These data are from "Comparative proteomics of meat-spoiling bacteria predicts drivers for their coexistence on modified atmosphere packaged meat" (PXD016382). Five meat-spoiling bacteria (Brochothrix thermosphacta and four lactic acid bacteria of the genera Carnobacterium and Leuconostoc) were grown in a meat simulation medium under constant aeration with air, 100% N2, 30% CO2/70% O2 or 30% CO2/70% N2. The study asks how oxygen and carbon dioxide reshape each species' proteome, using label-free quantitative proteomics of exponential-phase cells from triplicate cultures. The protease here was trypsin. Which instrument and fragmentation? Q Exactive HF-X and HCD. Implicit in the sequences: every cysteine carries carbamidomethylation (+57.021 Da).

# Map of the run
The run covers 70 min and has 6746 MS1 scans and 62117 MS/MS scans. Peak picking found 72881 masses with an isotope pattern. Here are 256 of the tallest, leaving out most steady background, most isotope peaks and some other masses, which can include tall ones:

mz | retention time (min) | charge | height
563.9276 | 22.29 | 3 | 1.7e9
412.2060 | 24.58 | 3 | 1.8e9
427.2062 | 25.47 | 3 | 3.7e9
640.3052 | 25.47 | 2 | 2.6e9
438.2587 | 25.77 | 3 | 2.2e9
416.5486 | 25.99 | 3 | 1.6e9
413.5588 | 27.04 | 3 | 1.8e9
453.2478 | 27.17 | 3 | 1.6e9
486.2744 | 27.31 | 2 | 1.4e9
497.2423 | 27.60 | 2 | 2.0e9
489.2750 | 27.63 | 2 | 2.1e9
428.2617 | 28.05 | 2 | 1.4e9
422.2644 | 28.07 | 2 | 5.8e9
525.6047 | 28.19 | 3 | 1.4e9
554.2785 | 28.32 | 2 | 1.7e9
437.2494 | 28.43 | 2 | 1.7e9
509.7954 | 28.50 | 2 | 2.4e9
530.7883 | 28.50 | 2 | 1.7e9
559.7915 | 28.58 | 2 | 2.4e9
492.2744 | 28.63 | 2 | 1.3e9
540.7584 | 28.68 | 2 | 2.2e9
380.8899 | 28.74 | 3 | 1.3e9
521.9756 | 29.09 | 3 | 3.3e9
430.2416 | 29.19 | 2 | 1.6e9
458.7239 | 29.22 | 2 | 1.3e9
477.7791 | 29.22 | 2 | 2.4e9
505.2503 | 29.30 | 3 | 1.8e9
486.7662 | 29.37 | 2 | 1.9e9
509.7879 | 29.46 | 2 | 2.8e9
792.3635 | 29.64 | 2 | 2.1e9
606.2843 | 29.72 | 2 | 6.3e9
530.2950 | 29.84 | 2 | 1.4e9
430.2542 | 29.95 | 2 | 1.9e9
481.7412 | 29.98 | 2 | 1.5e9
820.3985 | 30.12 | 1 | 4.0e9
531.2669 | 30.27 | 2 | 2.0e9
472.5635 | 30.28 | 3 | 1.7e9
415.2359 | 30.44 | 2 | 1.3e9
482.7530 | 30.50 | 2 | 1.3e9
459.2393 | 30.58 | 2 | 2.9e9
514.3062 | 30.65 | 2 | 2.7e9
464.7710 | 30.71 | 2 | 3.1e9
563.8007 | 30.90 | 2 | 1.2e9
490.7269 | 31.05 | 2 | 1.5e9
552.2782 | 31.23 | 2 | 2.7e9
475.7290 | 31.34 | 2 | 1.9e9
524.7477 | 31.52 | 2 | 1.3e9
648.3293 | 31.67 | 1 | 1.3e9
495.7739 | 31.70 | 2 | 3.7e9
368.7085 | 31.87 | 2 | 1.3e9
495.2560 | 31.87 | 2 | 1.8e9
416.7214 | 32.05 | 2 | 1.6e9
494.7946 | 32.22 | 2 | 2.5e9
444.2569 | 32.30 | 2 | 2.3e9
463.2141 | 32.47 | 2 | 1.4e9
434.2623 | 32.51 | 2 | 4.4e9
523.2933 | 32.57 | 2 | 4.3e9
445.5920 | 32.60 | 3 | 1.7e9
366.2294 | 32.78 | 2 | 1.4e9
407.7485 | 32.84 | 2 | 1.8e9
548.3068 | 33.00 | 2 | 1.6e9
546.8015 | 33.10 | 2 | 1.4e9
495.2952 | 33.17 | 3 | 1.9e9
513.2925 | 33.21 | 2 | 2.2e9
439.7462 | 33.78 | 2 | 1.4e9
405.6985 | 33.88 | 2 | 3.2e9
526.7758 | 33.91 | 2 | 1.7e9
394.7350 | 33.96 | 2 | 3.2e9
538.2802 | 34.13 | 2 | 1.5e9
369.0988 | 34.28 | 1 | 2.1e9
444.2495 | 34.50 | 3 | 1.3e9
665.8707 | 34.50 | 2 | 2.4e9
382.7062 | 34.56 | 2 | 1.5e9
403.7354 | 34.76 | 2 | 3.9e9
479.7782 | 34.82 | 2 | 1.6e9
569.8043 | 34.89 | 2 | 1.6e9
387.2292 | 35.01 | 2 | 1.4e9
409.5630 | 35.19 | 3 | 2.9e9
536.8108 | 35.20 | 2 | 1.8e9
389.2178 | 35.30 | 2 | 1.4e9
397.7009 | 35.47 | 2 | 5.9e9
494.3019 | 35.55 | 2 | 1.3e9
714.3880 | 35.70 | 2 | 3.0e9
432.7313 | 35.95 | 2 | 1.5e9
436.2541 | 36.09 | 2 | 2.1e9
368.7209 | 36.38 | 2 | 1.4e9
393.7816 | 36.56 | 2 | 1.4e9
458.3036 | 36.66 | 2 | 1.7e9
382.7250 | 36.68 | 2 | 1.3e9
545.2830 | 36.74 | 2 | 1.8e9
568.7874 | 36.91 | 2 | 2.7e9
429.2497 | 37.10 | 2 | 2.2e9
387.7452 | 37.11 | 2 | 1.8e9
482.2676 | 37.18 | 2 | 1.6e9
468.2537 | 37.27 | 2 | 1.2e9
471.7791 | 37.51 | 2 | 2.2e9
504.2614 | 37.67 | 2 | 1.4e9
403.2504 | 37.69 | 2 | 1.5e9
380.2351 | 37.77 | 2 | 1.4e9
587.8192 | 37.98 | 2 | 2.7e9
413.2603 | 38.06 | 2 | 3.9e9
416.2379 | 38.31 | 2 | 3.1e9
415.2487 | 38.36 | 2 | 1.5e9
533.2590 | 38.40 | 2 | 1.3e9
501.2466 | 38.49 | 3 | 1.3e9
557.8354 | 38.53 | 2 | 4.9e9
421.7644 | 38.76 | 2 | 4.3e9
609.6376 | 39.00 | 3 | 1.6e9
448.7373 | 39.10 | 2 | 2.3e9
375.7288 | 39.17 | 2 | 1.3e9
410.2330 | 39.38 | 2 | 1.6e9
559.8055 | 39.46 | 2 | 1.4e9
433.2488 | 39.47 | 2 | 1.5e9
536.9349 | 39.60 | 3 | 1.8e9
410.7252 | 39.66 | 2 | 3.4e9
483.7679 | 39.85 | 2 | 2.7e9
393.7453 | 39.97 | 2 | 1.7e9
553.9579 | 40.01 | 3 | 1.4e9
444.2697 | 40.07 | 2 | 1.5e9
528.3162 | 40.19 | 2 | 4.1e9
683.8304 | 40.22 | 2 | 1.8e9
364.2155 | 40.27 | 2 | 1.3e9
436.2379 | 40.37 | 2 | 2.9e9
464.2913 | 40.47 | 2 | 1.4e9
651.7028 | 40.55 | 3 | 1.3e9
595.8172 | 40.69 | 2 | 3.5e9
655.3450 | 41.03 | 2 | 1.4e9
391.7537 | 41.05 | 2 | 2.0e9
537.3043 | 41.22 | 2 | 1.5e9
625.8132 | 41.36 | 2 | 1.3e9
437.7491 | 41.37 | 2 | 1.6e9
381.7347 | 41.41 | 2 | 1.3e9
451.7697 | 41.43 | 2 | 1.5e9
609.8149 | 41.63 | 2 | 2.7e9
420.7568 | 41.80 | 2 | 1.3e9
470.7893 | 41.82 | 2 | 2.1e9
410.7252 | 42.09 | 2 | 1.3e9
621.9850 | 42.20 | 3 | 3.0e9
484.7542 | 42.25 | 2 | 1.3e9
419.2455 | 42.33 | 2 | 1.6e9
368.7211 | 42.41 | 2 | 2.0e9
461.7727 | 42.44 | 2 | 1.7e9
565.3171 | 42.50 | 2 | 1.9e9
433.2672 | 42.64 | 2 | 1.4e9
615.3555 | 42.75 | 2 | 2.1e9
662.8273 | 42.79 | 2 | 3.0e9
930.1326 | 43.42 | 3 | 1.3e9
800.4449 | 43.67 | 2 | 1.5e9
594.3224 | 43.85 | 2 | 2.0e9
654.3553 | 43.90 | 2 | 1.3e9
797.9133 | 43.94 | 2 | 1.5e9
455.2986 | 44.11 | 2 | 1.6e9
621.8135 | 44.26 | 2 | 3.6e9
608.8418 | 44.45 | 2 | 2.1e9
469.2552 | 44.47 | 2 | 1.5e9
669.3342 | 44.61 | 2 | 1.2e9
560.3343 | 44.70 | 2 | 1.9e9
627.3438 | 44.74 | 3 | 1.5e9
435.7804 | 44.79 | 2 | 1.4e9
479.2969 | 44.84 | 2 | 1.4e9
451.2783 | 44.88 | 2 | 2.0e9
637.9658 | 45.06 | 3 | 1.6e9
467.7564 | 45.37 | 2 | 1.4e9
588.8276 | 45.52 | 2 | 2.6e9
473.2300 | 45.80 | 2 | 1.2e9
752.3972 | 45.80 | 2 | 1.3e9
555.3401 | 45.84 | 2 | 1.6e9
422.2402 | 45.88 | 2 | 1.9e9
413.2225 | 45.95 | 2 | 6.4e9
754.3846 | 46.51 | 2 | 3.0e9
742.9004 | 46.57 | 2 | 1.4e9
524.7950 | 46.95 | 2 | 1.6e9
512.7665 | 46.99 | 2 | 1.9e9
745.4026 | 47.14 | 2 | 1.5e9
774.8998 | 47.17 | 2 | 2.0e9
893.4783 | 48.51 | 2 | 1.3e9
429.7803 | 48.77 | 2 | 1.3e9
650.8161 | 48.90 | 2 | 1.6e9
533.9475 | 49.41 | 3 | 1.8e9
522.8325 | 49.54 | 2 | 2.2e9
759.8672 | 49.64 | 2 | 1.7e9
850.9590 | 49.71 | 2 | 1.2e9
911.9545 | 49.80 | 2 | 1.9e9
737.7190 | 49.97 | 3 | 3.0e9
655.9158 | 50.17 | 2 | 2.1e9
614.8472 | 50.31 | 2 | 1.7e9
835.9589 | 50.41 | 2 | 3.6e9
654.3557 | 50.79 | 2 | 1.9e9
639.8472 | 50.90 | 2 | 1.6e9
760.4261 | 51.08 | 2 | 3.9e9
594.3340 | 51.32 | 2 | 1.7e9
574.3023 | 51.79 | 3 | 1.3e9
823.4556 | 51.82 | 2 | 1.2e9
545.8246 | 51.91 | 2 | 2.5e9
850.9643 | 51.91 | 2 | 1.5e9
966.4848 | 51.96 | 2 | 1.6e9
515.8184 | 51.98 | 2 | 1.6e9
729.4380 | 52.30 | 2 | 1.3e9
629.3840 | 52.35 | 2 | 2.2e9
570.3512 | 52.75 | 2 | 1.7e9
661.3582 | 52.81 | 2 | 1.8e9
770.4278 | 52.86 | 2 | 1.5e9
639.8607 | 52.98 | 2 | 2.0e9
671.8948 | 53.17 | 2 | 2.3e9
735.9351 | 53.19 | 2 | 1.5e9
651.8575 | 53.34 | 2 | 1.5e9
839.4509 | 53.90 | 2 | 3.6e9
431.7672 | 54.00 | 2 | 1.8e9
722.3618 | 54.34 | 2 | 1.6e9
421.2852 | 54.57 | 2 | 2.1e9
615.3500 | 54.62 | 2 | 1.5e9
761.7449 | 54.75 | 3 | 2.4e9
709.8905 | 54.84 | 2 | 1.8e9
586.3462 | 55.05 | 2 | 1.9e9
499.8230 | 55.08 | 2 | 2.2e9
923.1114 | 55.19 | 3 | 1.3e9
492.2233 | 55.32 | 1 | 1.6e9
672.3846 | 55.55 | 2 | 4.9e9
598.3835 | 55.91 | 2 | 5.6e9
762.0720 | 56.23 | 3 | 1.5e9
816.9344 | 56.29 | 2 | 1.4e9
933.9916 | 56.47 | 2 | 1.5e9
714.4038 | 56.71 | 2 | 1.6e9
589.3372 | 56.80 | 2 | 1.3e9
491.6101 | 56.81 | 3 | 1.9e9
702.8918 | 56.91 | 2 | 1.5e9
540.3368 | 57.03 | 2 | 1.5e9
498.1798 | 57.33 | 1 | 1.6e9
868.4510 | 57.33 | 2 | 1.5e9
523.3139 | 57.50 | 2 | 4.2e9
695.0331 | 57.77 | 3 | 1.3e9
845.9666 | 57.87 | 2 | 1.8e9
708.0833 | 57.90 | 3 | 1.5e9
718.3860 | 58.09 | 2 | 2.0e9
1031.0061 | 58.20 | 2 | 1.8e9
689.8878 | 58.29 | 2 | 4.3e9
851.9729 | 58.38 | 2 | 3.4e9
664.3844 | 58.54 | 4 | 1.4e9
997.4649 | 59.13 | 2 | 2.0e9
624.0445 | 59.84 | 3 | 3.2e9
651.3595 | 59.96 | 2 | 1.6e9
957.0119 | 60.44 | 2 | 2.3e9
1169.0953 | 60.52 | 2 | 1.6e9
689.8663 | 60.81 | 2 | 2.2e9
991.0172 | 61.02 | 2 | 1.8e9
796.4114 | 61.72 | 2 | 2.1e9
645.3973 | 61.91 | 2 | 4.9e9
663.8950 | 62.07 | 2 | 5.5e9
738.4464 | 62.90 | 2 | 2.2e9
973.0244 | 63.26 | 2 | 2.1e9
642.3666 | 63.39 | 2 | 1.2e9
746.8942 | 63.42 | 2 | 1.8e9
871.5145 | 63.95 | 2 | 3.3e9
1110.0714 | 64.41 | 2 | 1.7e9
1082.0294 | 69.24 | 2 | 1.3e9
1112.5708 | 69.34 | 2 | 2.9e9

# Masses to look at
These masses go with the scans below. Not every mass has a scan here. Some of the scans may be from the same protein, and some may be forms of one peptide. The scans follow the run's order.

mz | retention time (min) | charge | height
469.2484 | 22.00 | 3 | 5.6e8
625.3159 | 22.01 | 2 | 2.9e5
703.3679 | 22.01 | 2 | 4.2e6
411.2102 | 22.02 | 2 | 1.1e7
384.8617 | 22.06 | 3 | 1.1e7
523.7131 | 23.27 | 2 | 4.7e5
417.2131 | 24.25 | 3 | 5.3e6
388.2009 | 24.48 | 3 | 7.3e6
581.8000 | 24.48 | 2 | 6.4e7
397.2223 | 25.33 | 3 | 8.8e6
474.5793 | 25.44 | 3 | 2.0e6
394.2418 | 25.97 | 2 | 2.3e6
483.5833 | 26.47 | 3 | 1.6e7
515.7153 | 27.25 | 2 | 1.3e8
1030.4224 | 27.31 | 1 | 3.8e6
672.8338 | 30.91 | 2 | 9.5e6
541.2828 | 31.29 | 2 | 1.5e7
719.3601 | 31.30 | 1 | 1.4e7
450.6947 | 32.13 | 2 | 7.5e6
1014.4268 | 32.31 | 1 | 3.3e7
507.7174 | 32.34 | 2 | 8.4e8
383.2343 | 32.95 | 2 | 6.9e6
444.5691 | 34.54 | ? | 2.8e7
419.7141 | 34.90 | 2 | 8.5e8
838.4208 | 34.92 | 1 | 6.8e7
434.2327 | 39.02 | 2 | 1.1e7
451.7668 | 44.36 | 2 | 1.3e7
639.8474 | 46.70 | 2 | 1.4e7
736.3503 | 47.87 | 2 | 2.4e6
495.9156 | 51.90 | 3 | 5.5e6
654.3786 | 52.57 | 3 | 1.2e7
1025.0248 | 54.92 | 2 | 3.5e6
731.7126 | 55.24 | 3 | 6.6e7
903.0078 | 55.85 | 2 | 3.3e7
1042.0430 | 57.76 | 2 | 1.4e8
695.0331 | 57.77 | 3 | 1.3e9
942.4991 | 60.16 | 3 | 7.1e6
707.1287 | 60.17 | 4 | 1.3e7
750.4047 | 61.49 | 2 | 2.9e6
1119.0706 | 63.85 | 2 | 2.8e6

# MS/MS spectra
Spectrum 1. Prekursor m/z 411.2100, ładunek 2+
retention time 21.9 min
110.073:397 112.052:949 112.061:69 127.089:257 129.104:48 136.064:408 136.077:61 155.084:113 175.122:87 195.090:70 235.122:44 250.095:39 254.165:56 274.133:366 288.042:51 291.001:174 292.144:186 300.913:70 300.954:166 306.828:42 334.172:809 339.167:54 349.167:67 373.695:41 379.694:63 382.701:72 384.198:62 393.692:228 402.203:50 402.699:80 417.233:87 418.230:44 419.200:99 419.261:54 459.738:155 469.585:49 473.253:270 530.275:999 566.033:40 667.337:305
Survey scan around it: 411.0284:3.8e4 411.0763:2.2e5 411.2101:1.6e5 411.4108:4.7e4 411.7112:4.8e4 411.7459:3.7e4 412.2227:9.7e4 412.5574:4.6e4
Ions assigned:
- 530.275: y5
- 334.172: y6++
- 110.073: imm H
- 274.133: b3-H2O
- 667.337: y6
- 473.253: y4
- 127.089: a2
- 292.144: b3
- 155.084: b2
- 175.122: y1
- 402.699: precursor-NH3++
- 382.701: y7++
- 195.090: int(HG)
- 349.167: b4
- 402.203: precursor-H2O++
- 235.122: int(PH)
- 373.695: y7-H2O++
Call: GPHGPNSR (confident, 99%)

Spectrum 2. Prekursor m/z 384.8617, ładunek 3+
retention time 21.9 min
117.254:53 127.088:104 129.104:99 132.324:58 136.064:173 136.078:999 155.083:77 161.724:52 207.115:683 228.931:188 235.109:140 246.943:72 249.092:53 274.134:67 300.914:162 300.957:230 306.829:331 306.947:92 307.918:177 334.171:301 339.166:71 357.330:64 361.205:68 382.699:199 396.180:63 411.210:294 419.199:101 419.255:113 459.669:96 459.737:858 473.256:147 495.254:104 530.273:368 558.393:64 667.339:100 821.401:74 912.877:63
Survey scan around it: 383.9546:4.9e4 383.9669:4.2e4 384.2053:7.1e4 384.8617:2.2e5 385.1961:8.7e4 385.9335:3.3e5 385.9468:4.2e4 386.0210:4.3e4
Against scan 1, the neutral mass is about 331.16 Da heavier. Recurring here: that scan's y4, y5, y6, y6++ and y7++.
Ions assigned:
- 136.078: imm Y
- 459.737: y9++
- 207.115: a2
- 530.273: y5
- 306.829: y9+++
- 334.171: y6++
- 411.210: y8++
- 382.699: y7++
- 473.256: y4
- 235.109: b2
- 495.254: y10++
- 127.088: int(PG-CO)
- 667.339: y6
- 155.083: int(PG)
- 821.401: y8
Call: YAPGPHGPNSR (confident, 99%)

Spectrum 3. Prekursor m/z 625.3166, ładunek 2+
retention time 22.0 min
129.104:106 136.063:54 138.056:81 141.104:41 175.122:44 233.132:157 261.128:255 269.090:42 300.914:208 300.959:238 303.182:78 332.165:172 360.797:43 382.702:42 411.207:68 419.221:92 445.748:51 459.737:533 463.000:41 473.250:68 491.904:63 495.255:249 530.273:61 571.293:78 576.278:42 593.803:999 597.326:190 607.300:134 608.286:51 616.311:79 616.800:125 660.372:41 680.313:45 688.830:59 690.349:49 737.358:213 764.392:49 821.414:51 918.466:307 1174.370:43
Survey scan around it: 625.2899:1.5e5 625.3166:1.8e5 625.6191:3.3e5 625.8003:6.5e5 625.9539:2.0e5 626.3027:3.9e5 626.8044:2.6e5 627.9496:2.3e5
Against scan 2, the neutral mass is about 97.06 Da heavier. The peaks in common include that scan's y4, y5, y7++, y8, y8++, y9++ and y10++. Shifted by that mass: scan 2's b2 to 332.165 (b3 here), y6 to 764.392 (y7 here).
Ions assigned:
- 459.737: y9++
- 918.466: y9
- 261.128: b2
- 495.255: y10++
- 332.165: b3
- 233.132: a2
- 616.800: precursor-NH3++
- 616.311: precursor-H2O++
- 411.207: y8++
- 473.250: y4
- 530.273: y5
- 821.414: y8
- 764.392: y7
- 175.122: y1
- 382.702: y7++
Call: PYAPGPHGPNSR (confident, 99%)

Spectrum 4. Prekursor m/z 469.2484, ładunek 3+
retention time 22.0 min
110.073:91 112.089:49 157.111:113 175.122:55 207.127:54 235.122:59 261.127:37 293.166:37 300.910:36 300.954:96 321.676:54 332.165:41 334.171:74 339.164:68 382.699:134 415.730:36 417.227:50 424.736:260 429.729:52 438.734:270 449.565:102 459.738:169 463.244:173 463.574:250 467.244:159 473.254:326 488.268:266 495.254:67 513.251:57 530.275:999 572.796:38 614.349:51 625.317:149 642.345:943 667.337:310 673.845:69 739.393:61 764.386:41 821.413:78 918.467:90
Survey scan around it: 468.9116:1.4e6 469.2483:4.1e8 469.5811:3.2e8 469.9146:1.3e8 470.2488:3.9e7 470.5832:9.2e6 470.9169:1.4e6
Relative to scan 3, this peptide measures about 156.10 Da heavier. Recurring here: scan 3's y4, y5, y7, y7++, y8, y9, y9++ and y10++. Shifted by that mass: scan 3's b2 to 417.227 (b3 here), b3 to 488.268 (b4 here).
Ions assigned:
- 530.275: y5
- 642.345: b6
- 473.254: y4
- 667.337: y6
- 438.734: b8++
- 488.268: b4
- 463.574: precursor-NH3+++
- 463.244: precursor-H2O+++
- 459.738: y9++
- 467.244: b9++
- 625.317: y12++
- 382.699: y7++
- 157.111: y1-H2O
- 110.073: imm H
- 918.467: y9
- 821.413: y8
- 334.171: y6++
- 495.254: y10++
- 739.393: b7
- 235.122: int(PH)
- 513.251: y5-NH3
- 175.122: y1
- 321.676: b6++
- 207.127: int(PH-CO)
- 429.729: b8-H2O++
- 614.349: a6
- 417.227: b3
- 112.089: imm R-NH3
- 332.165: int(PYA)
- 764.386: y7
- 572.796: b11++
- 261.127: int(PY)
- 293.166: b5++
Call: RPYAPGPHGPNSR (confident, 99%)

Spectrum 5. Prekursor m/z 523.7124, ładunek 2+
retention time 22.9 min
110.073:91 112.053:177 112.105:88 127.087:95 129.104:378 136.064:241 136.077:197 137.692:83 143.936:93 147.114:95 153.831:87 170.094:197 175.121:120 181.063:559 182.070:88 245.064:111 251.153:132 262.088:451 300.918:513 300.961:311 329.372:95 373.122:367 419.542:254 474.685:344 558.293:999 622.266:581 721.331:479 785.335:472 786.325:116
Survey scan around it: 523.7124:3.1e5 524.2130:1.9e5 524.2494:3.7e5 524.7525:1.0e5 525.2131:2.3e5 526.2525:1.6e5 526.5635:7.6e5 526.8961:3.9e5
Ions assigned:
- 622.266: y5
- 721.331: y6-CH4SO
- 785.335: y6
- 262.088: b2
- 136.077: imm Y
- 175.121: y1
- 245.064: b2-NH3
Call: NM(+15.99)YGM(+15.99)NER (fairly confident, 90%)

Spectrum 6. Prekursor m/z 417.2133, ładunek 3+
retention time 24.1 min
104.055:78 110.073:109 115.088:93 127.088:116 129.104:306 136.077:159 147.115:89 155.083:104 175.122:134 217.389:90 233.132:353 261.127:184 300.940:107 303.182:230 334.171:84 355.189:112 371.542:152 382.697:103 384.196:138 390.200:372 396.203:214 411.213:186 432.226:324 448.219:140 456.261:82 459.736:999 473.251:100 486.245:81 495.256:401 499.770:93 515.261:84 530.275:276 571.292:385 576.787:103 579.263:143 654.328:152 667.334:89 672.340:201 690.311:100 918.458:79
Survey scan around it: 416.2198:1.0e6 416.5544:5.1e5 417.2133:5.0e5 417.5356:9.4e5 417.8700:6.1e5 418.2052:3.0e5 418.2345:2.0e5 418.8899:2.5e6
Same neutral mass as scan 3, at another charge, but 2 min later. The peaks in common include scan 3's y1, y4, y5, y7++, y8++, y9, y9++ and y10++.
Ions assigned:
- 459.736: y9++
- 495.256: y10++
- 233.132: a2
- 530.275: y5
- 411.213: y8++
- 261.127: b2
- 136.077: imm Y
- 175.122: y1
- 127.088: int(PG-CO)
- 110.073: imm H
- 155.083: int(PG)
- 382.697: y7++
- 576.787: y11++
- 473.251: y4
- 667.334: y6
- 334.171: y6++
- 486.245: y10-H2O++
- 918.458: y9
Call: PYAPGPHGPNSR (confident, 99%)

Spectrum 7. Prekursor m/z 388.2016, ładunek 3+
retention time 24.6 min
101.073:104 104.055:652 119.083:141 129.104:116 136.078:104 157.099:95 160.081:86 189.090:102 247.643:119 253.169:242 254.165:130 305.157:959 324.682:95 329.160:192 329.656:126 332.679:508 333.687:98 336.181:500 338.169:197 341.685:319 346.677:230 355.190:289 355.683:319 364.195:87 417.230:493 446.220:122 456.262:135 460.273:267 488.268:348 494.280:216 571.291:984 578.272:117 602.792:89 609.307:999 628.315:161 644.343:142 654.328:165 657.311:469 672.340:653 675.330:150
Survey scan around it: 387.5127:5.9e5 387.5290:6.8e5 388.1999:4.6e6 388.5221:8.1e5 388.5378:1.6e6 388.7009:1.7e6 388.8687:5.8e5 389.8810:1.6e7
Relative to scan 4, this peptide measures about 243.14 Da lighter. Recurring here: scan 4's b3 and b4. Moved by the same mass, divided by the ion's charge: that scan's y8 to 578.272 (y6 here), y9 to 675.330 (y7 here), y9++ to 338.169 (y7++ here).
Ions assigned:
- 417.230: b3
- 488.268: b4
- 460.273: a4
- 338.169: y7++
- 675.330: y7
- 254.165: b2
- 329.656: y7-NH3++
- 578.272: y6
- 136.078: imm Y
Call: RPYAPGPHGPN (leaning, 65%); alternatively something else (doubtful, 35%)

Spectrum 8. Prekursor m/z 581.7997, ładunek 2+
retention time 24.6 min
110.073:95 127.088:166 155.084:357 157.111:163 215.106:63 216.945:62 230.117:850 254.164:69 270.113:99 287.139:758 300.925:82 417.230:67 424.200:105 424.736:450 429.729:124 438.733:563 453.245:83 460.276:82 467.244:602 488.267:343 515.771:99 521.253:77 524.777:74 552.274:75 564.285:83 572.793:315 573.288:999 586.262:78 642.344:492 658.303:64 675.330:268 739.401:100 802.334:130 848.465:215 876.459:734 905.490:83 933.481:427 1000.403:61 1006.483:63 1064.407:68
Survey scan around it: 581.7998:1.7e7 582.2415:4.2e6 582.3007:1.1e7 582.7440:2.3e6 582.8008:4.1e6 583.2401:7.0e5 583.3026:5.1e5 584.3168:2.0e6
Relative to scan 4, this peptide measures about 243.14 Da lighter. The peaks in common include scan 4's b3, b4, b6, b7, b8++ and b9++. Shifted by that mass: that scan's y4 to 230.117 (y2 here), y5 to 287.139 (y3 here), y6 to 424.200 (y4 here), y7 to 521.253 (y5 here), y9 to 675.330 (y7 here).
Ions assigned:
- 573.288: precursor-NH3++
- 230.117: y2
- 287.139: y3
- 876.459: b8
- 467.244: b9++
- 438.733: b8++
- 642.344: b6
- 933.481: b9
- 155.084: int(PG)
- 488.267: b4
- 572.793: precursor-H2O++
- 675.330: y7
- 848.465: a8
- 127.088: int(PG-CO)
- 429.729: b8-H2O++
- 424.200: y4
- 739.401: b7
- 270.113: y3-NH3
- 515.771: b10++
- 110.073: imm H
- 905.490: a9
- 460.276: a4
- 521.253: y5
- 254.164: b2
- 417.230: b3
- 658.303: y7-NH3
- 1006.483: y10
Call: RPYAPGPHGPN (confident, 99%)

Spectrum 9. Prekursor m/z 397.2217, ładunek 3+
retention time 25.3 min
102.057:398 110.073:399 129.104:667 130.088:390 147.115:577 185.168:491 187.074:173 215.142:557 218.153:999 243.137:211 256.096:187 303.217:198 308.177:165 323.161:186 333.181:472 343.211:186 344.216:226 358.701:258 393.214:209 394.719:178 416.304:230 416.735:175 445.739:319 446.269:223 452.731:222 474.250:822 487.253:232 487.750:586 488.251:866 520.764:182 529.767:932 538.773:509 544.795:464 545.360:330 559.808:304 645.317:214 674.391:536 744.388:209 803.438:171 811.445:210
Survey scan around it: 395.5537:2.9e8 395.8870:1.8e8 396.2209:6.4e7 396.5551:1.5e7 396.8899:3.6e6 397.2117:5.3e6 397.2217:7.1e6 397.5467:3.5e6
Ions assigned: none
Call: no peptide assigned

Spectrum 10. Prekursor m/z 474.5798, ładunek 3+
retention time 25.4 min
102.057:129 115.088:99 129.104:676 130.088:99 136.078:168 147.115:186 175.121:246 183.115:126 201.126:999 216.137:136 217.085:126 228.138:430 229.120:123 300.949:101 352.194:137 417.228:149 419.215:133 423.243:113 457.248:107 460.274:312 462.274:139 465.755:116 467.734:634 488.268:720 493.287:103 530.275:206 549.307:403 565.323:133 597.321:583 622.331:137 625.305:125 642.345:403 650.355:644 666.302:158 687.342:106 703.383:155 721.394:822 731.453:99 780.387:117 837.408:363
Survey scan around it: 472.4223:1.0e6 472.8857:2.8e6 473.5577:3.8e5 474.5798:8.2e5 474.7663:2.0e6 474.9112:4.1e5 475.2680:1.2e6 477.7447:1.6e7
Against scan 4, this peptide measures about 15.99 Da heavier. Recurring here: scan 4's b3, b4, b6, y1 and y5. Shifted by that mass, divided by the ion's charge: scan 4's y7 to 780.387, y8 to 837.408, y9++ to 467.734.
Ions assigned:
- 721.394: b7-H2O
- 488.268: b4
- 467.734: y9++
- 642.345: b6
- 837.408: y8
- 460.274: a4
- 175.121: y1
- 530.275: y5
- 136.078: imm Y
- 666.302: y6-NH3
- 417.228: b3
- 780.387: y7
Call: RPYAPGPH(+15.99)GPNSR (tentative, 60%); alternatively RPYAPGP(+15.99)HGPNSR (doubtful, 10%); alternatively something else (doubtful, 30%)
Too few site-determining ions to place the modification firmly.

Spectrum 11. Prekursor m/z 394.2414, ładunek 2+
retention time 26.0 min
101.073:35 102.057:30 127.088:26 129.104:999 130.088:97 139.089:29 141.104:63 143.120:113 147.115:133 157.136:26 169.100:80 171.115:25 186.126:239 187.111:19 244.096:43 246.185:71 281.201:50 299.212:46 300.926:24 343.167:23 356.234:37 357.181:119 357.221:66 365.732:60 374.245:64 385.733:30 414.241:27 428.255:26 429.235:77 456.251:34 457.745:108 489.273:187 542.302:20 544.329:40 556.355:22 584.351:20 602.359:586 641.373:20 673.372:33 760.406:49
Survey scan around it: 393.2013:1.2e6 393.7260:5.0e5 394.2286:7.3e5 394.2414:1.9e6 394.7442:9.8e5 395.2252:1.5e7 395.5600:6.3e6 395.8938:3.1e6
Ions assigned:
- 129.104: y1-H2O
- 602.359: y5
- 186.126: b2
- 489.273: y4
- 147.115: y1
- 357.181: int(LN(+0.98)Q)
- 130.088: y1-NH3
- 169.100: b2-NH3
- 246.185: y2
- 357.221: y3-NH3
- 374.245: y3
- 365.732: y6++
- 281.201: b3-H2O
- 299.212: b3
- 244.096: int(N(+0.98)Q)
- 356.234: y3-H2O
- 101.073: imm Q
- 456.251: int(LN(+0.98)QV)
- 385.733: precursor-NH3++
- 414.241: b4
- 343.167: int(N(+0.98)QV)
- 542.302: b5
- 641.373: b6
Call: GKLN(+0.98)QVK (confident, 99%)

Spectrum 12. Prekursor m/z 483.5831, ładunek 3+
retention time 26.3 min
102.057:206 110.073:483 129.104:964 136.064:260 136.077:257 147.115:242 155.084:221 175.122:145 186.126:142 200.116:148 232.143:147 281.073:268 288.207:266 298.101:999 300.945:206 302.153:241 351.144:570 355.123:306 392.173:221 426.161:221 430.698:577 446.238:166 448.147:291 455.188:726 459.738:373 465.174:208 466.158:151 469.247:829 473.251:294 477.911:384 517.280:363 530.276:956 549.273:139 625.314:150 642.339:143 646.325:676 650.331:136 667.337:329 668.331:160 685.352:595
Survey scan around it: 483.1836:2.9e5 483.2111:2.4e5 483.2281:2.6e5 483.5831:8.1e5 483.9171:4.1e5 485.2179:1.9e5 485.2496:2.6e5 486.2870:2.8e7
Relative to scan 4, this peptide measures about 43.00 Da heavier. The peaks in common include that scan's y1, y4, y5, y6, y9++ and y12++. Shifted by that mass: that scan's b6 to 685.352.
Ions assigned:
- 530.276: y5
- 685.352: b6
- 110.073: imm H
- 477.911: precursor-NH3+++
- 459.738: y9++
- 667.337: y6
- 473.251: y4
- 136.077: imm Y
- 668.331: b6-NH3
- 625.314: y12++
- 200.116: b1
- 175.122: y1
Call: (+43.01)-RPYAPGPHGPNSR (fairly confident, 85%); alternatively something else (doubtful, 15%)

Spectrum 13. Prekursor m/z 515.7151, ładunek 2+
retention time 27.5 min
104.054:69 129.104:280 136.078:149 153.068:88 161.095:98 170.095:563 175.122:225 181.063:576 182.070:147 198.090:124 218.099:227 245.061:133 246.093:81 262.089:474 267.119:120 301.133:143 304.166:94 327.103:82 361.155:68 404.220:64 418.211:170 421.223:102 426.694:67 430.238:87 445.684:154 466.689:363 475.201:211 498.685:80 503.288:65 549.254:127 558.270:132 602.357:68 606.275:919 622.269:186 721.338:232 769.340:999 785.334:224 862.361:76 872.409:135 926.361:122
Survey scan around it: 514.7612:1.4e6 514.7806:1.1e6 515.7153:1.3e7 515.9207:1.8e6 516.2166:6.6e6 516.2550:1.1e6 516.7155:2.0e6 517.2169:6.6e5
Relative to scan 5, the neutral mass is about 15.99 Da lighter. The peaks in common include scan 5's b2 and y1. Shifted by that mass: that scan's y5 to 606.275, y6 to 769.340.
Ions assigned:
- 769.340: y6
- 606.275: y5
- 262.089: b2
- 218.099: int(MN-CO)
- 175.122: y1
- 418.211: y3
- 136.078: imm Y
- 245.061: b2-NH3
- 549.254: y4
- 198.090: b2-CH4SO
- 304.166: y2
- 246.093: int(MN)
- 104.054: imm M
- 361.155: b3-CH4SO
Call: NM(+15.99)YGMNER (confident, 99%)

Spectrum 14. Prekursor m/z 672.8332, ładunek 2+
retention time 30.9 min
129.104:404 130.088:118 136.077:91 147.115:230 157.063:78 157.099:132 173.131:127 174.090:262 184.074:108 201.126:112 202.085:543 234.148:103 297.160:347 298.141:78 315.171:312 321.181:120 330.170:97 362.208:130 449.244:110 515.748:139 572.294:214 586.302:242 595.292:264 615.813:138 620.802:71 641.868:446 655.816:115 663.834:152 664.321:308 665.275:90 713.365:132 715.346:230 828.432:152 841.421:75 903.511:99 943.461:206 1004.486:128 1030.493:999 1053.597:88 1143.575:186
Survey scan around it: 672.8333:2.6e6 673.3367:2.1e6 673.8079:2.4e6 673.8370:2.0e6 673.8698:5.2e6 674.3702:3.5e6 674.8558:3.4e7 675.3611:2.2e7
Ions assigned:
- 1030.493: y9
- 202.085: b2
- 129.104: y1-H2O
- 297.160: b3-H2O
- 315.171: b3
- 664.321: precursor-NH3++
- 174.090: a2
- 586.302: y5
- 715.346: y6
- 147.115: y1
- 572.294: y10++
- 943.461: y8
- 1143.575: y10
- 663.834: precursor-H2O++
- 828.432: y7
- 515.748: y9++
- 615.813: y11++
- 173.131: int(SI-CO)
- 321.181: y3
- 130.088: y1-NH3
- 201.126: int(SI)
- 449.244: y4
- 184.074: b2-H2O
- 234.148: y2
- 298.141: b3-NH3
Call: NSISDIEHQSSK (confident, 99%)

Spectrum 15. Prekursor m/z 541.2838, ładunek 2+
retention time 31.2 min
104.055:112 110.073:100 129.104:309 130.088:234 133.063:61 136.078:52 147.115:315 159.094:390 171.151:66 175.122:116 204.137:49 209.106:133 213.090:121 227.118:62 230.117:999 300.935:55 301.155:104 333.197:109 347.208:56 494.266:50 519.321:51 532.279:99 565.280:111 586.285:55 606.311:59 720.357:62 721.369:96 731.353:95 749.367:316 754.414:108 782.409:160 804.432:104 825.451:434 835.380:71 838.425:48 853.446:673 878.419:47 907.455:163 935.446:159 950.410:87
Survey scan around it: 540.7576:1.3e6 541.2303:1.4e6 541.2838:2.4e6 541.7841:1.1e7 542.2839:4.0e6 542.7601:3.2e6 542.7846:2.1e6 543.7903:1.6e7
Ions assigned:
- 159.094: imm W
- 749.367: b7
- 147.115: y1
- 129.104: y1-H2O
- 130.088: y1-NH3
- 907.455: a8
- 935.446: b8
- 565.280: b5
- 333.197: y2
- 532.279: precursor-H2O++
- 721.369: a7
- 731.353: b7-H2O
- 227.118: b2-NH3
- 136.078: imm Y
- 838.425: y7
Call: SRYTGPSWK (confident, 99%)

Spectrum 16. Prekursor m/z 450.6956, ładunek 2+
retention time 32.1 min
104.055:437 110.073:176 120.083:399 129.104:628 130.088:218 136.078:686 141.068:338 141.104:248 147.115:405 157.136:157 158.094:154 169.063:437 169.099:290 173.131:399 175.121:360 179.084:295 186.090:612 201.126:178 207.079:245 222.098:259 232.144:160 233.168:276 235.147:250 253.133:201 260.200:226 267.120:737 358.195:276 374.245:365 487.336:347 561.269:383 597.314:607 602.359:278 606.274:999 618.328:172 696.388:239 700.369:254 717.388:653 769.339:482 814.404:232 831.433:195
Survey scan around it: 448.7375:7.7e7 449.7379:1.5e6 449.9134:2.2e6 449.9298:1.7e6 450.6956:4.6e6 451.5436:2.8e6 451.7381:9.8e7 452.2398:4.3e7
Compared with scan 13, the neutral mass is about 130.04 Da lighter. Shared peaks include that scan's y1, y5 and y6.
Ions assigned:
- 606.274: y5
- 267.120: a2
- 136.078: imm Y
- 769.339: y6
- 104.055: imm M
- 175.121: y1
- 158.094: y1-NH3
Call: MYGMNER (fairly confident, 90%)

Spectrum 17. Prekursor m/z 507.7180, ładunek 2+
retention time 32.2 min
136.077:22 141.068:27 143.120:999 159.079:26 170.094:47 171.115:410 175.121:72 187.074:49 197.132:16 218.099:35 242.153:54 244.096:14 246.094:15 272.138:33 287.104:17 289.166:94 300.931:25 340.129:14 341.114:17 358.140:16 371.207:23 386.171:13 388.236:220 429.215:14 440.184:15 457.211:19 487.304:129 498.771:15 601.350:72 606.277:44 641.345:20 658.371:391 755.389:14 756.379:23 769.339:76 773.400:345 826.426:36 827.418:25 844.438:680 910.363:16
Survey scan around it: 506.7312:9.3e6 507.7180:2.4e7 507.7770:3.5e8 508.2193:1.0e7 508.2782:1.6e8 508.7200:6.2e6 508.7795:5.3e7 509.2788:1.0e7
Compared with scan 13, the neutral mass is about 15.99 Da lighter. Shared peaks include scan 13's y1, y5 and y6. Moved by the same mass: scan 13's b2 to 246.094.
Ions assigned:
- 769.339: y6
- 175.121: y1
- 606.277: y5
- 218.099: a2
- 136.077: imm Y
- 246.094: b2
Call: NMYGMNER (fairly confident, 90%)

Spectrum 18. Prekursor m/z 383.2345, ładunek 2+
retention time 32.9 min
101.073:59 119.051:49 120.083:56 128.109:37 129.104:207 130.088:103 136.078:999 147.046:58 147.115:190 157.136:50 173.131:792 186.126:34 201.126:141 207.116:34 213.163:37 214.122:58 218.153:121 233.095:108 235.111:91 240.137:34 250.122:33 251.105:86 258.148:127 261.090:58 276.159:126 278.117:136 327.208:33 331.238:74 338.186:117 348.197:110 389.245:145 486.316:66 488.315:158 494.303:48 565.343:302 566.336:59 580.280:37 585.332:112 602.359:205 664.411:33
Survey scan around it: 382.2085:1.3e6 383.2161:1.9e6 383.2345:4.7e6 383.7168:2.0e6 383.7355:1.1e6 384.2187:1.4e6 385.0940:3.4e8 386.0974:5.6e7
Ions assigned:
- 136.078: imm Y
- 173.131: a2
- 565.343: y5
- 129.104: y1-H2O
- 147.115: y1
- 201.126: b2
- 218.153: y2
- 348.197: int(AYL)
- 130.088: y1-NH3
- 235.111: int(AY)
- 331.238: y3
- 494.303: y4
- 207.116: int(AY-CO)
- 664.411: y6
Call: TVAYLAK (confident, 99%)

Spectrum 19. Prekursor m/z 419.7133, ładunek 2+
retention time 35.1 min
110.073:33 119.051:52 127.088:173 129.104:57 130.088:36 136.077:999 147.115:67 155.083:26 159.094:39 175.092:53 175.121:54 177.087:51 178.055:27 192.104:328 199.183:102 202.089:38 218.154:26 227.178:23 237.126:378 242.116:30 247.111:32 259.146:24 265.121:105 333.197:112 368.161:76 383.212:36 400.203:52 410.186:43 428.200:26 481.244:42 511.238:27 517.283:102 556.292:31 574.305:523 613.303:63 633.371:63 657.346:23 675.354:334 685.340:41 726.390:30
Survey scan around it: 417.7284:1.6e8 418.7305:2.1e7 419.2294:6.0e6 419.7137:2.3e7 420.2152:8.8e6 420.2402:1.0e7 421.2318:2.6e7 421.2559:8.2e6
Ions assigned:
- 136.077: imm Y
- 574.305: y5
- 237.126: a2
- 675.354: y6
- 127.088: int(GP-CO)
- 333.197: y2
- 265.121: b2
- 517.283: y4
- 147.115: y1
- 129.104: y1-H2O
- 159.094: imm W
- 130.088: y1-NH3
- 247.111: b2-H2O
- 556.292: y5-H2O
- 242.116: int(GPS)
- 428.200: int(GPSW)
- 155.083: int(GP)
- 259.146: y4++
- 657.346: y6-H2O
Call: YTGPSWK (confident, 99%)

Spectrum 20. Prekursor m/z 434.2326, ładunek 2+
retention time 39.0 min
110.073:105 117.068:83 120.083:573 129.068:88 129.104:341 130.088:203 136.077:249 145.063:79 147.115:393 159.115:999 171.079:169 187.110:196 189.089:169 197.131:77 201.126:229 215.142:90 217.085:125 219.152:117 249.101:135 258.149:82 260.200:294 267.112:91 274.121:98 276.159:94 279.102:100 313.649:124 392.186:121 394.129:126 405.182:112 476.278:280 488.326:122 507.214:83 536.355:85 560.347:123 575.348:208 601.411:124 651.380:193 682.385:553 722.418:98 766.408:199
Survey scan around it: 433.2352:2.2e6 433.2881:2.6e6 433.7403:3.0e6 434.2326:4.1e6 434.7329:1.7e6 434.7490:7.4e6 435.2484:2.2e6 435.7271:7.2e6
Ions assigned:
- 147.115: y1
- 129.104: y1-H2O
- 260.200: y2
- 136.077: imm Y
- 130.088: y1-NH3
- 766.408: y6
- 651.380: y5
- 189.089: a2
- 394.129: int(DDY)
- 217.085: b2
- 392.186: int(DYL)
- 536.355: y4
- 507.214: int(DDYL)
Call: TDDYLIK (confident, 98%)

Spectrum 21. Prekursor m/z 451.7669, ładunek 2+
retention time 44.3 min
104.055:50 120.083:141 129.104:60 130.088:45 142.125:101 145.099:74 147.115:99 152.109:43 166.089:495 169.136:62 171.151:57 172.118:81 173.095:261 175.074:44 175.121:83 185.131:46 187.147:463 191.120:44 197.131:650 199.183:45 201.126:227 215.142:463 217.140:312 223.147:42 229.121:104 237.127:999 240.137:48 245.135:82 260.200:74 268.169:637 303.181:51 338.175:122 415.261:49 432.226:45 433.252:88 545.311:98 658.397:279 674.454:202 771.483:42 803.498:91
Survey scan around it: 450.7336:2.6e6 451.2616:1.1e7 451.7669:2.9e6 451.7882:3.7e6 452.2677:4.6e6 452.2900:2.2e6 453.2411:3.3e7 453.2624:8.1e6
Ions assigned:
- 217.140: a2
- 658.397: y5
- 545.311: y4
- 175.121: y1
- 245.135: b2
- 303.181: y2
- 104.055: imm M
- 432.226: y3
- 771.483: y6
Call: MILLEQR (fairly confident, 90%)

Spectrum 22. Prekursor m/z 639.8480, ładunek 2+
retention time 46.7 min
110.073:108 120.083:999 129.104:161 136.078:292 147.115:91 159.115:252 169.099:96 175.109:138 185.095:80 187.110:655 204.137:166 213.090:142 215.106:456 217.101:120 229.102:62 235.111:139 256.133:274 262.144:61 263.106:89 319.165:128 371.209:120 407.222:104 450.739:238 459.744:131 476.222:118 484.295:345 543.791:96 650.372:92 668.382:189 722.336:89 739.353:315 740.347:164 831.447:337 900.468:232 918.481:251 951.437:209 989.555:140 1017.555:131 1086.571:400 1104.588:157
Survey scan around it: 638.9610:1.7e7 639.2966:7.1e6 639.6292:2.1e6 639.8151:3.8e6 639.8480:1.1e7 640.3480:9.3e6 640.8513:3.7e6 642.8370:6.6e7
Ions assigned:
- 1086.571: b10-H2O
- 484.295: b4
- 831.447: b7
- 136.078: imm Y
- 918.481: b8
- 450.739: b8-H2O++
- 900.468: b8-H2O
- 668.382: b6
- 1104.588: b10
- 989.555: a9
- 175.109: y2
- 459.744: b8++
- 1017.555: b9
- 371.209: b3
- 407.222: b7-H2O++
- 543.791: b10-H2O++
- 650.372: b6-H2O
- 262.144: y3
Call: RVDIPSYSVSVG (confident, 99%)

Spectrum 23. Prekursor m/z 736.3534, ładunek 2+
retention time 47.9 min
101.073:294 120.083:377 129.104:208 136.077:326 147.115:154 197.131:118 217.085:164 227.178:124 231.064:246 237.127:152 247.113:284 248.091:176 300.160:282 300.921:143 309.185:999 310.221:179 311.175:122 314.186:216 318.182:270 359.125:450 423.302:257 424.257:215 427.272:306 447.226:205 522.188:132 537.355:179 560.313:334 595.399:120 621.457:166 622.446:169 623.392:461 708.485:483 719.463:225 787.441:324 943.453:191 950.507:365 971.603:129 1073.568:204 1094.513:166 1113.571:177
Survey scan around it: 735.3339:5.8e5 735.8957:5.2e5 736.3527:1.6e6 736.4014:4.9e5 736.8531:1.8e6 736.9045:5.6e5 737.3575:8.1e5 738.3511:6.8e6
Ions assigned:
- 359.125: b3
- 950.507: y8
- 560.313: y5
- 136.077: imm Y
- 787.441: y7
- 101.073: imm Q
- 318.182: y3
- 231.064: b2
- 129.104: y1-H2O
- 447.226: y4
- 1113.571: y9
- 147.115: y1
- 522.188: b4
Call: DDQYYNILENGK (fairly confident, 90%)

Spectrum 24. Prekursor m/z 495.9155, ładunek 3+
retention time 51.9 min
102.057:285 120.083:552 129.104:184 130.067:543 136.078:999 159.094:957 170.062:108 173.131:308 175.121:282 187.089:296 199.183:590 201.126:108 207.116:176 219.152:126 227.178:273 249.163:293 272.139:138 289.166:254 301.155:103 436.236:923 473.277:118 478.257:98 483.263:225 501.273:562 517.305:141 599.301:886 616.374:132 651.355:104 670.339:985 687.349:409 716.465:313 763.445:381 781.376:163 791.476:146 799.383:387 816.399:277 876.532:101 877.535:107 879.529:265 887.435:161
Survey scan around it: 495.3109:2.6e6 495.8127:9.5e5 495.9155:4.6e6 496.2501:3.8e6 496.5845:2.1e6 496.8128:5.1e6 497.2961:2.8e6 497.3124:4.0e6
Ions assigned:
- 136.078: imm Y
- 670.339: y5
- 159.094: imm W
- 436.236: y3
- 599.301: y4
- 501.273: b5
- 120.083: imm F
- 687.349: b6
- 799.383: y6
- 173.131: int(SL-CO)
- 102.057: imm E
- 175.121: y1
- 816.399: b7
- 289.166: y2
- 483.263: b5-H2O
- 781.376: y6-H2O
- 887.435: b8
- 272.139: y2-NH3
- 473.277: a5
- 201.126: int(SL)
- 301.155: b3
Call: KGDSLWEAYFNR (confident, 99%)

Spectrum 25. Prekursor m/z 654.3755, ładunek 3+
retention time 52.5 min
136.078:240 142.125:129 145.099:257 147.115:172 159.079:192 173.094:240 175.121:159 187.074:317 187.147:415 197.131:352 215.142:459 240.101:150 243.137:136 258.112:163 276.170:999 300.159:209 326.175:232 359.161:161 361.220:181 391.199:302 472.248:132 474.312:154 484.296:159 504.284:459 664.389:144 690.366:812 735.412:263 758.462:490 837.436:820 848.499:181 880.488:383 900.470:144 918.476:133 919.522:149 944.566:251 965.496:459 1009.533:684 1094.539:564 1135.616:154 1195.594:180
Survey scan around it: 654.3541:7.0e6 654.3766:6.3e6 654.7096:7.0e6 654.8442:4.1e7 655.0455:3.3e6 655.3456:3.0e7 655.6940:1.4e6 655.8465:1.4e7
Relative to scan 22, this peptide measures about 682.42 Da heavier. The peaks in common include that scan's b4 and b8. Shifted by that mass: that scan's y3 to 944.566 (y9 here).
Ions assigned:
- 758.462: y7
- 735.412: b14-H2O++
- 944.566: y9
- 136.078: imm Y
- 326.175: b6-NH3++
- 361.220: y3
- 175.121: y1
- 484.296: b4
- 474.312: y4
- 900.470: b8-H2O
- 918.476: b8
Call: RVDIPSYSVSVGQVISVR (fairly confident, 90%)
Probably mixed in: LTEQFWLDTR, charge 2, m/z 654.84; its peaks: b2 215.142, y2 276.170, y3 391.199, b4 472.248, y4 504.284, y5 690.366, y6 837.436, y7 965.496, y8 1094.539, y9 1195.594

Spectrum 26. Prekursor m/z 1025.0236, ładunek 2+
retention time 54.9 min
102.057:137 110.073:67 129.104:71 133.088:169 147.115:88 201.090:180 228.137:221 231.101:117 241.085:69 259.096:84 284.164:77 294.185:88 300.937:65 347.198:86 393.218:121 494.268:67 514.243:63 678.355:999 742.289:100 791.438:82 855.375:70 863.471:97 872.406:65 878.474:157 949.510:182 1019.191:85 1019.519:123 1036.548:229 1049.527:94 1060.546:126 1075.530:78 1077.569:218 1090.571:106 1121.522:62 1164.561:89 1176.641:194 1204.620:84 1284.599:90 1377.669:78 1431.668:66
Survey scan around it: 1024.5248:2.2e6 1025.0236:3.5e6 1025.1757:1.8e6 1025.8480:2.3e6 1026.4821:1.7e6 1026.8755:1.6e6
Ions assigned:
- 678.355: y6
- 228.137: b2
- 1077.569: y10
- 1176.641: y11
- 949.510: y9
- 201.090: int(AE)
- 878.474: y8
- 102.057: imm E
- 1060.546: y10-NH3
- 742.289: b7-NH3
- 147.115: y1
- 347.198: y3
- 791.438: y7
- 129.104: y1-H2O
- 855.375: b8-NH3
- 494.268: y4
- 872.406: b8
Call: INMNDGNLVQASIPSFAEK with an M+1 precursor (confident, 99%)

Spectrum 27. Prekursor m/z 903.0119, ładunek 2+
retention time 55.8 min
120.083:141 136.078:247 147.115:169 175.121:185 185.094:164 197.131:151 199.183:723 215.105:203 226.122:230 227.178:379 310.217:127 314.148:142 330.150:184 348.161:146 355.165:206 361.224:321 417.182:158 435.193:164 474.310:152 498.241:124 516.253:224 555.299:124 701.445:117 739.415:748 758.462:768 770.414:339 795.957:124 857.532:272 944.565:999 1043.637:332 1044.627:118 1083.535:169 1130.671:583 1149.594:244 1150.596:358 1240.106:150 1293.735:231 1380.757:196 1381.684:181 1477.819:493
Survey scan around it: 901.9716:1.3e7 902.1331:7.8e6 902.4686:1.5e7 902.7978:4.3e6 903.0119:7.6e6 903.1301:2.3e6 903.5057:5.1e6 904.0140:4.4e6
Relative to scan 25, the neutral mass is about 156.10 Da lighter. The peaks in common include scan 25's y1, y3, y4, y7 and y9.
Ions assigned:
- 944.565: y9
- 758.462: y7
- 739.415: y14++
- 1130.671: y11
- 1477.819: y14
- 1043.637: y10
- 361.224: y3
- 857.532: y8
- 136.078: imm Y
- 1293.735: y12
- 215.105: b2
- 1380.757: y13
- 175.121: y1
- 330.150: int(PSY-H2O)
- 435.193: int(PSYS)
- 185.094: int(PS)
- 474.310: y4
- 348.161: int(PSY)
- 795.957: y15++
- 701.445: y6
Call: VDIPSYSVSVGQVISVR (fairly confident, 90%)

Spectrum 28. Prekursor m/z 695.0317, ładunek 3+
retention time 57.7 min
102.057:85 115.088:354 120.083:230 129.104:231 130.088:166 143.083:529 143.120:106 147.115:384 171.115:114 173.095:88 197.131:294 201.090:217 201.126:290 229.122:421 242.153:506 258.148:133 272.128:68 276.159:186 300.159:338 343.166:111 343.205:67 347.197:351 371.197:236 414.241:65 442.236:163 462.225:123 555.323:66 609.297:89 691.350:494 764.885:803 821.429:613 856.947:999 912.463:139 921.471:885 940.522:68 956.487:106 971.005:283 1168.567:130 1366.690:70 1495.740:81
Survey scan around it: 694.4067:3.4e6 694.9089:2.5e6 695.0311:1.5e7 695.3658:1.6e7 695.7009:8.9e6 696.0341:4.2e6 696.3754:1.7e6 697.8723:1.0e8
Ions assigned:
- 856.947: y15++
- 921.471: y16++
- 764.885: y13++
- 821.429: y14++
- 143.083: b2
- 242.153: b3
- 691.350: y12++
- 229.122: int(VE)
- 147.115: y1
- 115.088: a2
- 347.197: y3
- 300.159: int(AVE)
- 201.126: int(IS)
- 971.005: y17++
- 371.197: b4
- 129.104: y1-H2O
- 120.083: imm F
- 201.090: int(EA)
- 276.159: y2
- 130.088: y1-NH3
- 442.236: b5
- 912.463: y16-H2O++
- 258.148: y2-H2O
- 1168.567: y10
- 462.225: y4
- 171.115: int(AV)
- 143.120: int(AV-CO)
- 956.487: y8
- 609.297: y5
- 173.095: int(EA-CO)
- 102.057: imm E
- 343.205: a4
- 555.323: b6
- 414.241: a5
Call: AAVEALFGRPDFISFDAEK (confident, 99%)

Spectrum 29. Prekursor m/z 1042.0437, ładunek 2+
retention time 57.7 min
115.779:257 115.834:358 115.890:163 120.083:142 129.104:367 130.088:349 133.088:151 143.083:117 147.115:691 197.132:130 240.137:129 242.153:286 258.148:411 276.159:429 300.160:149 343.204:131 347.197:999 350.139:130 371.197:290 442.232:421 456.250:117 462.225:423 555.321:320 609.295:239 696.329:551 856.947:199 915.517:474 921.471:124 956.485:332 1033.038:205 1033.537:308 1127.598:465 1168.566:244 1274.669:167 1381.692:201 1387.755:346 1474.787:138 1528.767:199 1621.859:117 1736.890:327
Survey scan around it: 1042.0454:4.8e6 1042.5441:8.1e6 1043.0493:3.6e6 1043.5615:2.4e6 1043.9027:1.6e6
Same neutral mass as scan 28, at another charge and at about the same time. Recurring here: that scan's y2, y3, y4, y5, y8, y10, y15++ and y16++.
Ions assigned:
- 347.197: y3
- 147.115: y1
- 696.329: y6
- 915.517: b9
- 1127.598: b11
- 276.159: y2
- 462.225: y4
- 442.232: b5
- 258.148: y2-H2O
- 129.104: y1-H2O
- 130.088: y1-NH3
- 1387.755: b13
- 956.485: y8
- 1736.890: b16
- 555.321: b6
- 1033.537: precursor-NH3++
- 371.197: b4
- 242.153: b3
- 1168.566: y10
- 609.295: y5
- 1033.038: precursor-H2O++
- 1381.692: y12
- 1528.767: y13
- 856.947: y15++
- 1274.669: b12
- 300.160: int(AVE)
- 120.083: imm F
- 1474.787: b14
- 343.204: a4
- 350.139: int(SFD)
- 921.471: y16++
- 1621.859: b15
- 143.083: b2
Call: AAVEALFGRPDFISFDAEK (confident, 99%)

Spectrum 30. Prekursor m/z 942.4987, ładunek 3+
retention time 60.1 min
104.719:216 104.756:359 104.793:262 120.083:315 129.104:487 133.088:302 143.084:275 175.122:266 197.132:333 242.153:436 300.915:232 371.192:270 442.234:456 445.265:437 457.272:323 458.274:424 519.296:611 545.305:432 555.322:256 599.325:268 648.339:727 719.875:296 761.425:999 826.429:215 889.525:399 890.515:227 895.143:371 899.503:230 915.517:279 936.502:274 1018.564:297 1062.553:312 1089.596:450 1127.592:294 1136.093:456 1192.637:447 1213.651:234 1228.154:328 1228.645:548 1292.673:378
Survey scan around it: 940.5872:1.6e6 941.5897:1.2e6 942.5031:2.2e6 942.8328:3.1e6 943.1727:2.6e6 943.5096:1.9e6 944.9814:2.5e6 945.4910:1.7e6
Against scan 28, the neutral mass is about 742.40 Da heavier. The peaks in common include that scan's b2, b3, b4, b5 and b6. Moved by the same mass, divided by the ion's charge: that scan's y1 to 889.525 (y8 here), y2 to 1018.564 (y9 here), y3 to 1089.596 (y10 here), y12++ to 1062.553 (y19++ here), y13++ to 1136.093 (y20++ here).
Ions assigned:
- 761.425: y7
- 648.339: y6
- 519.296: y5
- 1136.093: y20++
- 442.234: b5
- 1089.596: y10
- 1192.637: y21++
- 445.265: y8++
- 242.153: b3
- 545.305: y10++
- 889.525: y8
- 1292.673: y23++
- 895.143: y24+++
- 1228.154: y22++
- 120.083: imm F
- 1062.553: y19++
- 1018.564: y9
- 719.875: y13++
- 1127.592: b11
- 915.517: b9
- 143.084: b2
- 936.502: precursor-H2O+++
- 371.192: b4
- 175.122: y1
- 555.322: b6
Call: AAVEALFGRPDFISFDAEKLEGSLSR (confident, 99%)

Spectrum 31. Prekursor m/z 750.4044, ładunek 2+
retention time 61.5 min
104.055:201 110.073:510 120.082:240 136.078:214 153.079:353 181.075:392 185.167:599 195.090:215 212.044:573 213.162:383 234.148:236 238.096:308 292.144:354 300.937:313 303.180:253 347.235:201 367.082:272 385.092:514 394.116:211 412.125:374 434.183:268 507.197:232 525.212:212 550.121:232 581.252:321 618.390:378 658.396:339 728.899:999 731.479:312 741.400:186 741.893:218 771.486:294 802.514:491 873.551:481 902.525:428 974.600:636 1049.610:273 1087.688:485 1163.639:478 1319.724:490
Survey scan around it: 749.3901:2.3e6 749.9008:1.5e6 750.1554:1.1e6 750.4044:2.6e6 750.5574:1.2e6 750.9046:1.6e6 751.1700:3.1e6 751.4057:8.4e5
Relative to scan 21, the neutral mass is about 597.27 Da heavier. The peaks in common include scan 21's y2, y5 and y6.
Ions assigned:
- 110.073: imm H
- 1319.724: y11
- 1163.639: y9
- 902.525: y7
- 181.075: b1
- 153.079: a1
- 658.396: y5
- 581.252: b5-NH3
- 238.096: b2
- 771.486: y6
- 434.183: b4-NH3
- 303.180: y2
- 120.082: imm F
- 741.893: precursor-NH3++
- 104.055: imm M
- 741.400: precursor-H2O++
Call: (+43.01)-HGVNFMILLEQR (fairly confident, 90%)

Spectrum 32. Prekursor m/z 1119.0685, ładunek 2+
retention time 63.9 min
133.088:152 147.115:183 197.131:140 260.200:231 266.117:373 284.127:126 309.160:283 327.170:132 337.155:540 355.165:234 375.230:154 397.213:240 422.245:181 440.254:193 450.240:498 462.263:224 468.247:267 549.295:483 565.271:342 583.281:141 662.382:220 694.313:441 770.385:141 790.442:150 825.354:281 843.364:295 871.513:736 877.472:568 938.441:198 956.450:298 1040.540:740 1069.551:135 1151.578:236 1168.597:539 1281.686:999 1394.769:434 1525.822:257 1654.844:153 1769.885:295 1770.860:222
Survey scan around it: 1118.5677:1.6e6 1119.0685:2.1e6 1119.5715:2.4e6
Ions assigned:
- 1281.686: y11
- 1040.540: y9
- 877.472: y8
- 337.155: b4-H2O
- 1168.597: y10
- 450.240: b5-H2O
- 549.295: y5
- 694.313: b7-H2O
- 1394.769: y12
- 266.117: b3-H2O
- 565.271: b6-H2O
- 956.450: b9
- 843.364: b8
- 1769.885: y15
- 825.354: b8-H2O
- 468.247: b5
- 1525.822: y13
- 397.213: int(PALD)
- 1151.578: y10-NH3
- 355.165: b4
- 260.200: y2
- 462.263: y4
- 662.382: y6
- 938.441: b9-H2O
- 440.254: a5
- 147.115: y1
- 375.230: y3
- 1654.844: y14
- 790.442: y7
- 583.281: b6
- 327.170: a4
- 284.127: b3
Call: EGPALDEMILQYSQLSSDIK (confident, 99%)

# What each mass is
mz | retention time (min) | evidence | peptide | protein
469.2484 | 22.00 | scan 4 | RPYAPGPHGPNSR | rpsD
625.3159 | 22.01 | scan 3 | PYAPGPHGPNSR | rpsD
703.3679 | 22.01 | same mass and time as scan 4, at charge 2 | RPYAPGPHGPNSR | rpsD
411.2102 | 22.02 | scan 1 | GPHGPNSR | rpsD
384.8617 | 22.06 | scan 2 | YAPGPHGPNSR | rpsD
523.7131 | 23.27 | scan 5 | NM(+15.99)YGM(+15.99)NER | rpsD
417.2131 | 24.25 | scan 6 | PYAPGPHGPNSR | rpsD
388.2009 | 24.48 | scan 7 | RPYAPGPHGPN (uncertain) | rpsD, if the peptide is right
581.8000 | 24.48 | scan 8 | RPYAPGPHGPN | rpsD
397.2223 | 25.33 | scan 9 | unknown | -
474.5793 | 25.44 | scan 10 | RPYAPGPH(+15.99)GPNSR (uncertain) | rpsD, if the peptide is right
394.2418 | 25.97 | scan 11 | GKLN(+0.98)QVK | a variant or close relative of divIB
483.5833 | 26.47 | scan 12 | (+43.01)-RPYAPGPHGPNSR | rpsD
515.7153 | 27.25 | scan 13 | NM(+15.99)YGMNER | rpsD
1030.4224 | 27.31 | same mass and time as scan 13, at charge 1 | NM(+15.99)YGMNER | rpsD
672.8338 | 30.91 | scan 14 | NSISDIEHQSSK | divIB
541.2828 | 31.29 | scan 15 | SRYTGPSWK | rpsD
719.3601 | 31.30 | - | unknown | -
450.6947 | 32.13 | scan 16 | MYGMNER | rpsD
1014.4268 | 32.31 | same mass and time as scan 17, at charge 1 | NMYGMNER | rpsD
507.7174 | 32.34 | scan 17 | NMYGMNER | rpsD
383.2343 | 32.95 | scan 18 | TVAYLAK | divIB
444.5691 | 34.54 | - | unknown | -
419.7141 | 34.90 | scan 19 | YTGPSWK | rpsD
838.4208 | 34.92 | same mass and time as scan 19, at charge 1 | YTGPSWK | rpsD
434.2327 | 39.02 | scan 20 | TDDYLIK | divIB
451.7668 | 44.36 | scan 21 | MILLEQR | rpsD
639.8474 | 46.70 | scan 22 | RVDIPSYSVSVG | rpsD
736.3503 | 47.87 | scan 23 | DDQYYNILENGK | divIB
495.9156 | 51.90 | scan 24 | KGDSLWEAYFNR | divIB
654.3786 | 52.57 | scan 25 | RVDIPSYSVSVGQVISVR | rpsD
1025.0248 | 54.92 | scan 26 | INMNDGNLVQASIPSFAEK with an M+1 precursor | divIB
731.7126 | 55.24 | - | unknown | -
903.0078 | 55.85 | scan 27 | VDIPSYSVSVGQVISVR | rpsD
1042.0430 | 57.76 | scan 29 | AAVEALFGRPDFISFDAEK | rpsD
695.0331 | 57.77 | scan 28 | AAVEALFGRPDFISFDAEK | rpsD
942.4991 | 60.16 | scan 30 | AAVEALFGRPDFISFDAEKLEGSLSR | rpsD
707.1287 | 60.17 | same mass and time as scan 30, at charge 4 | AAVEALFGRPDFISFDAEKLEGSLSR | rpsD
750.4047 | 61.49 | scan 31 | (+43.01)-HGVNFMILLEQR | rpsD
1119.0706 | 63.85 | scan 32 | EGPALDEMILQYSQLSSDIK | divIB

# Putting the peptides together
- Scans 1, 2, 3, 4, 5, 6, 8, 12, 13, 15, 16, 17, 19, 21, 22, 25, 27, 28, 29, 30 and 31: 16 peptides of Small ribosomal subunit protein uS4 (rpsD, A0A2R8A152). These scans cover residues 2-10, 29-41, 59-66, 83-94, 126-143 and 154-179 of its 201 residues. Scans 7 and 10 may belong here too.
- Scans 11, 14, 18, 20, 23, 24, 26 and 32: 8 peptides of Cell division protein DivIB (divIB, A0A7Z8CY94) or of its close relatives.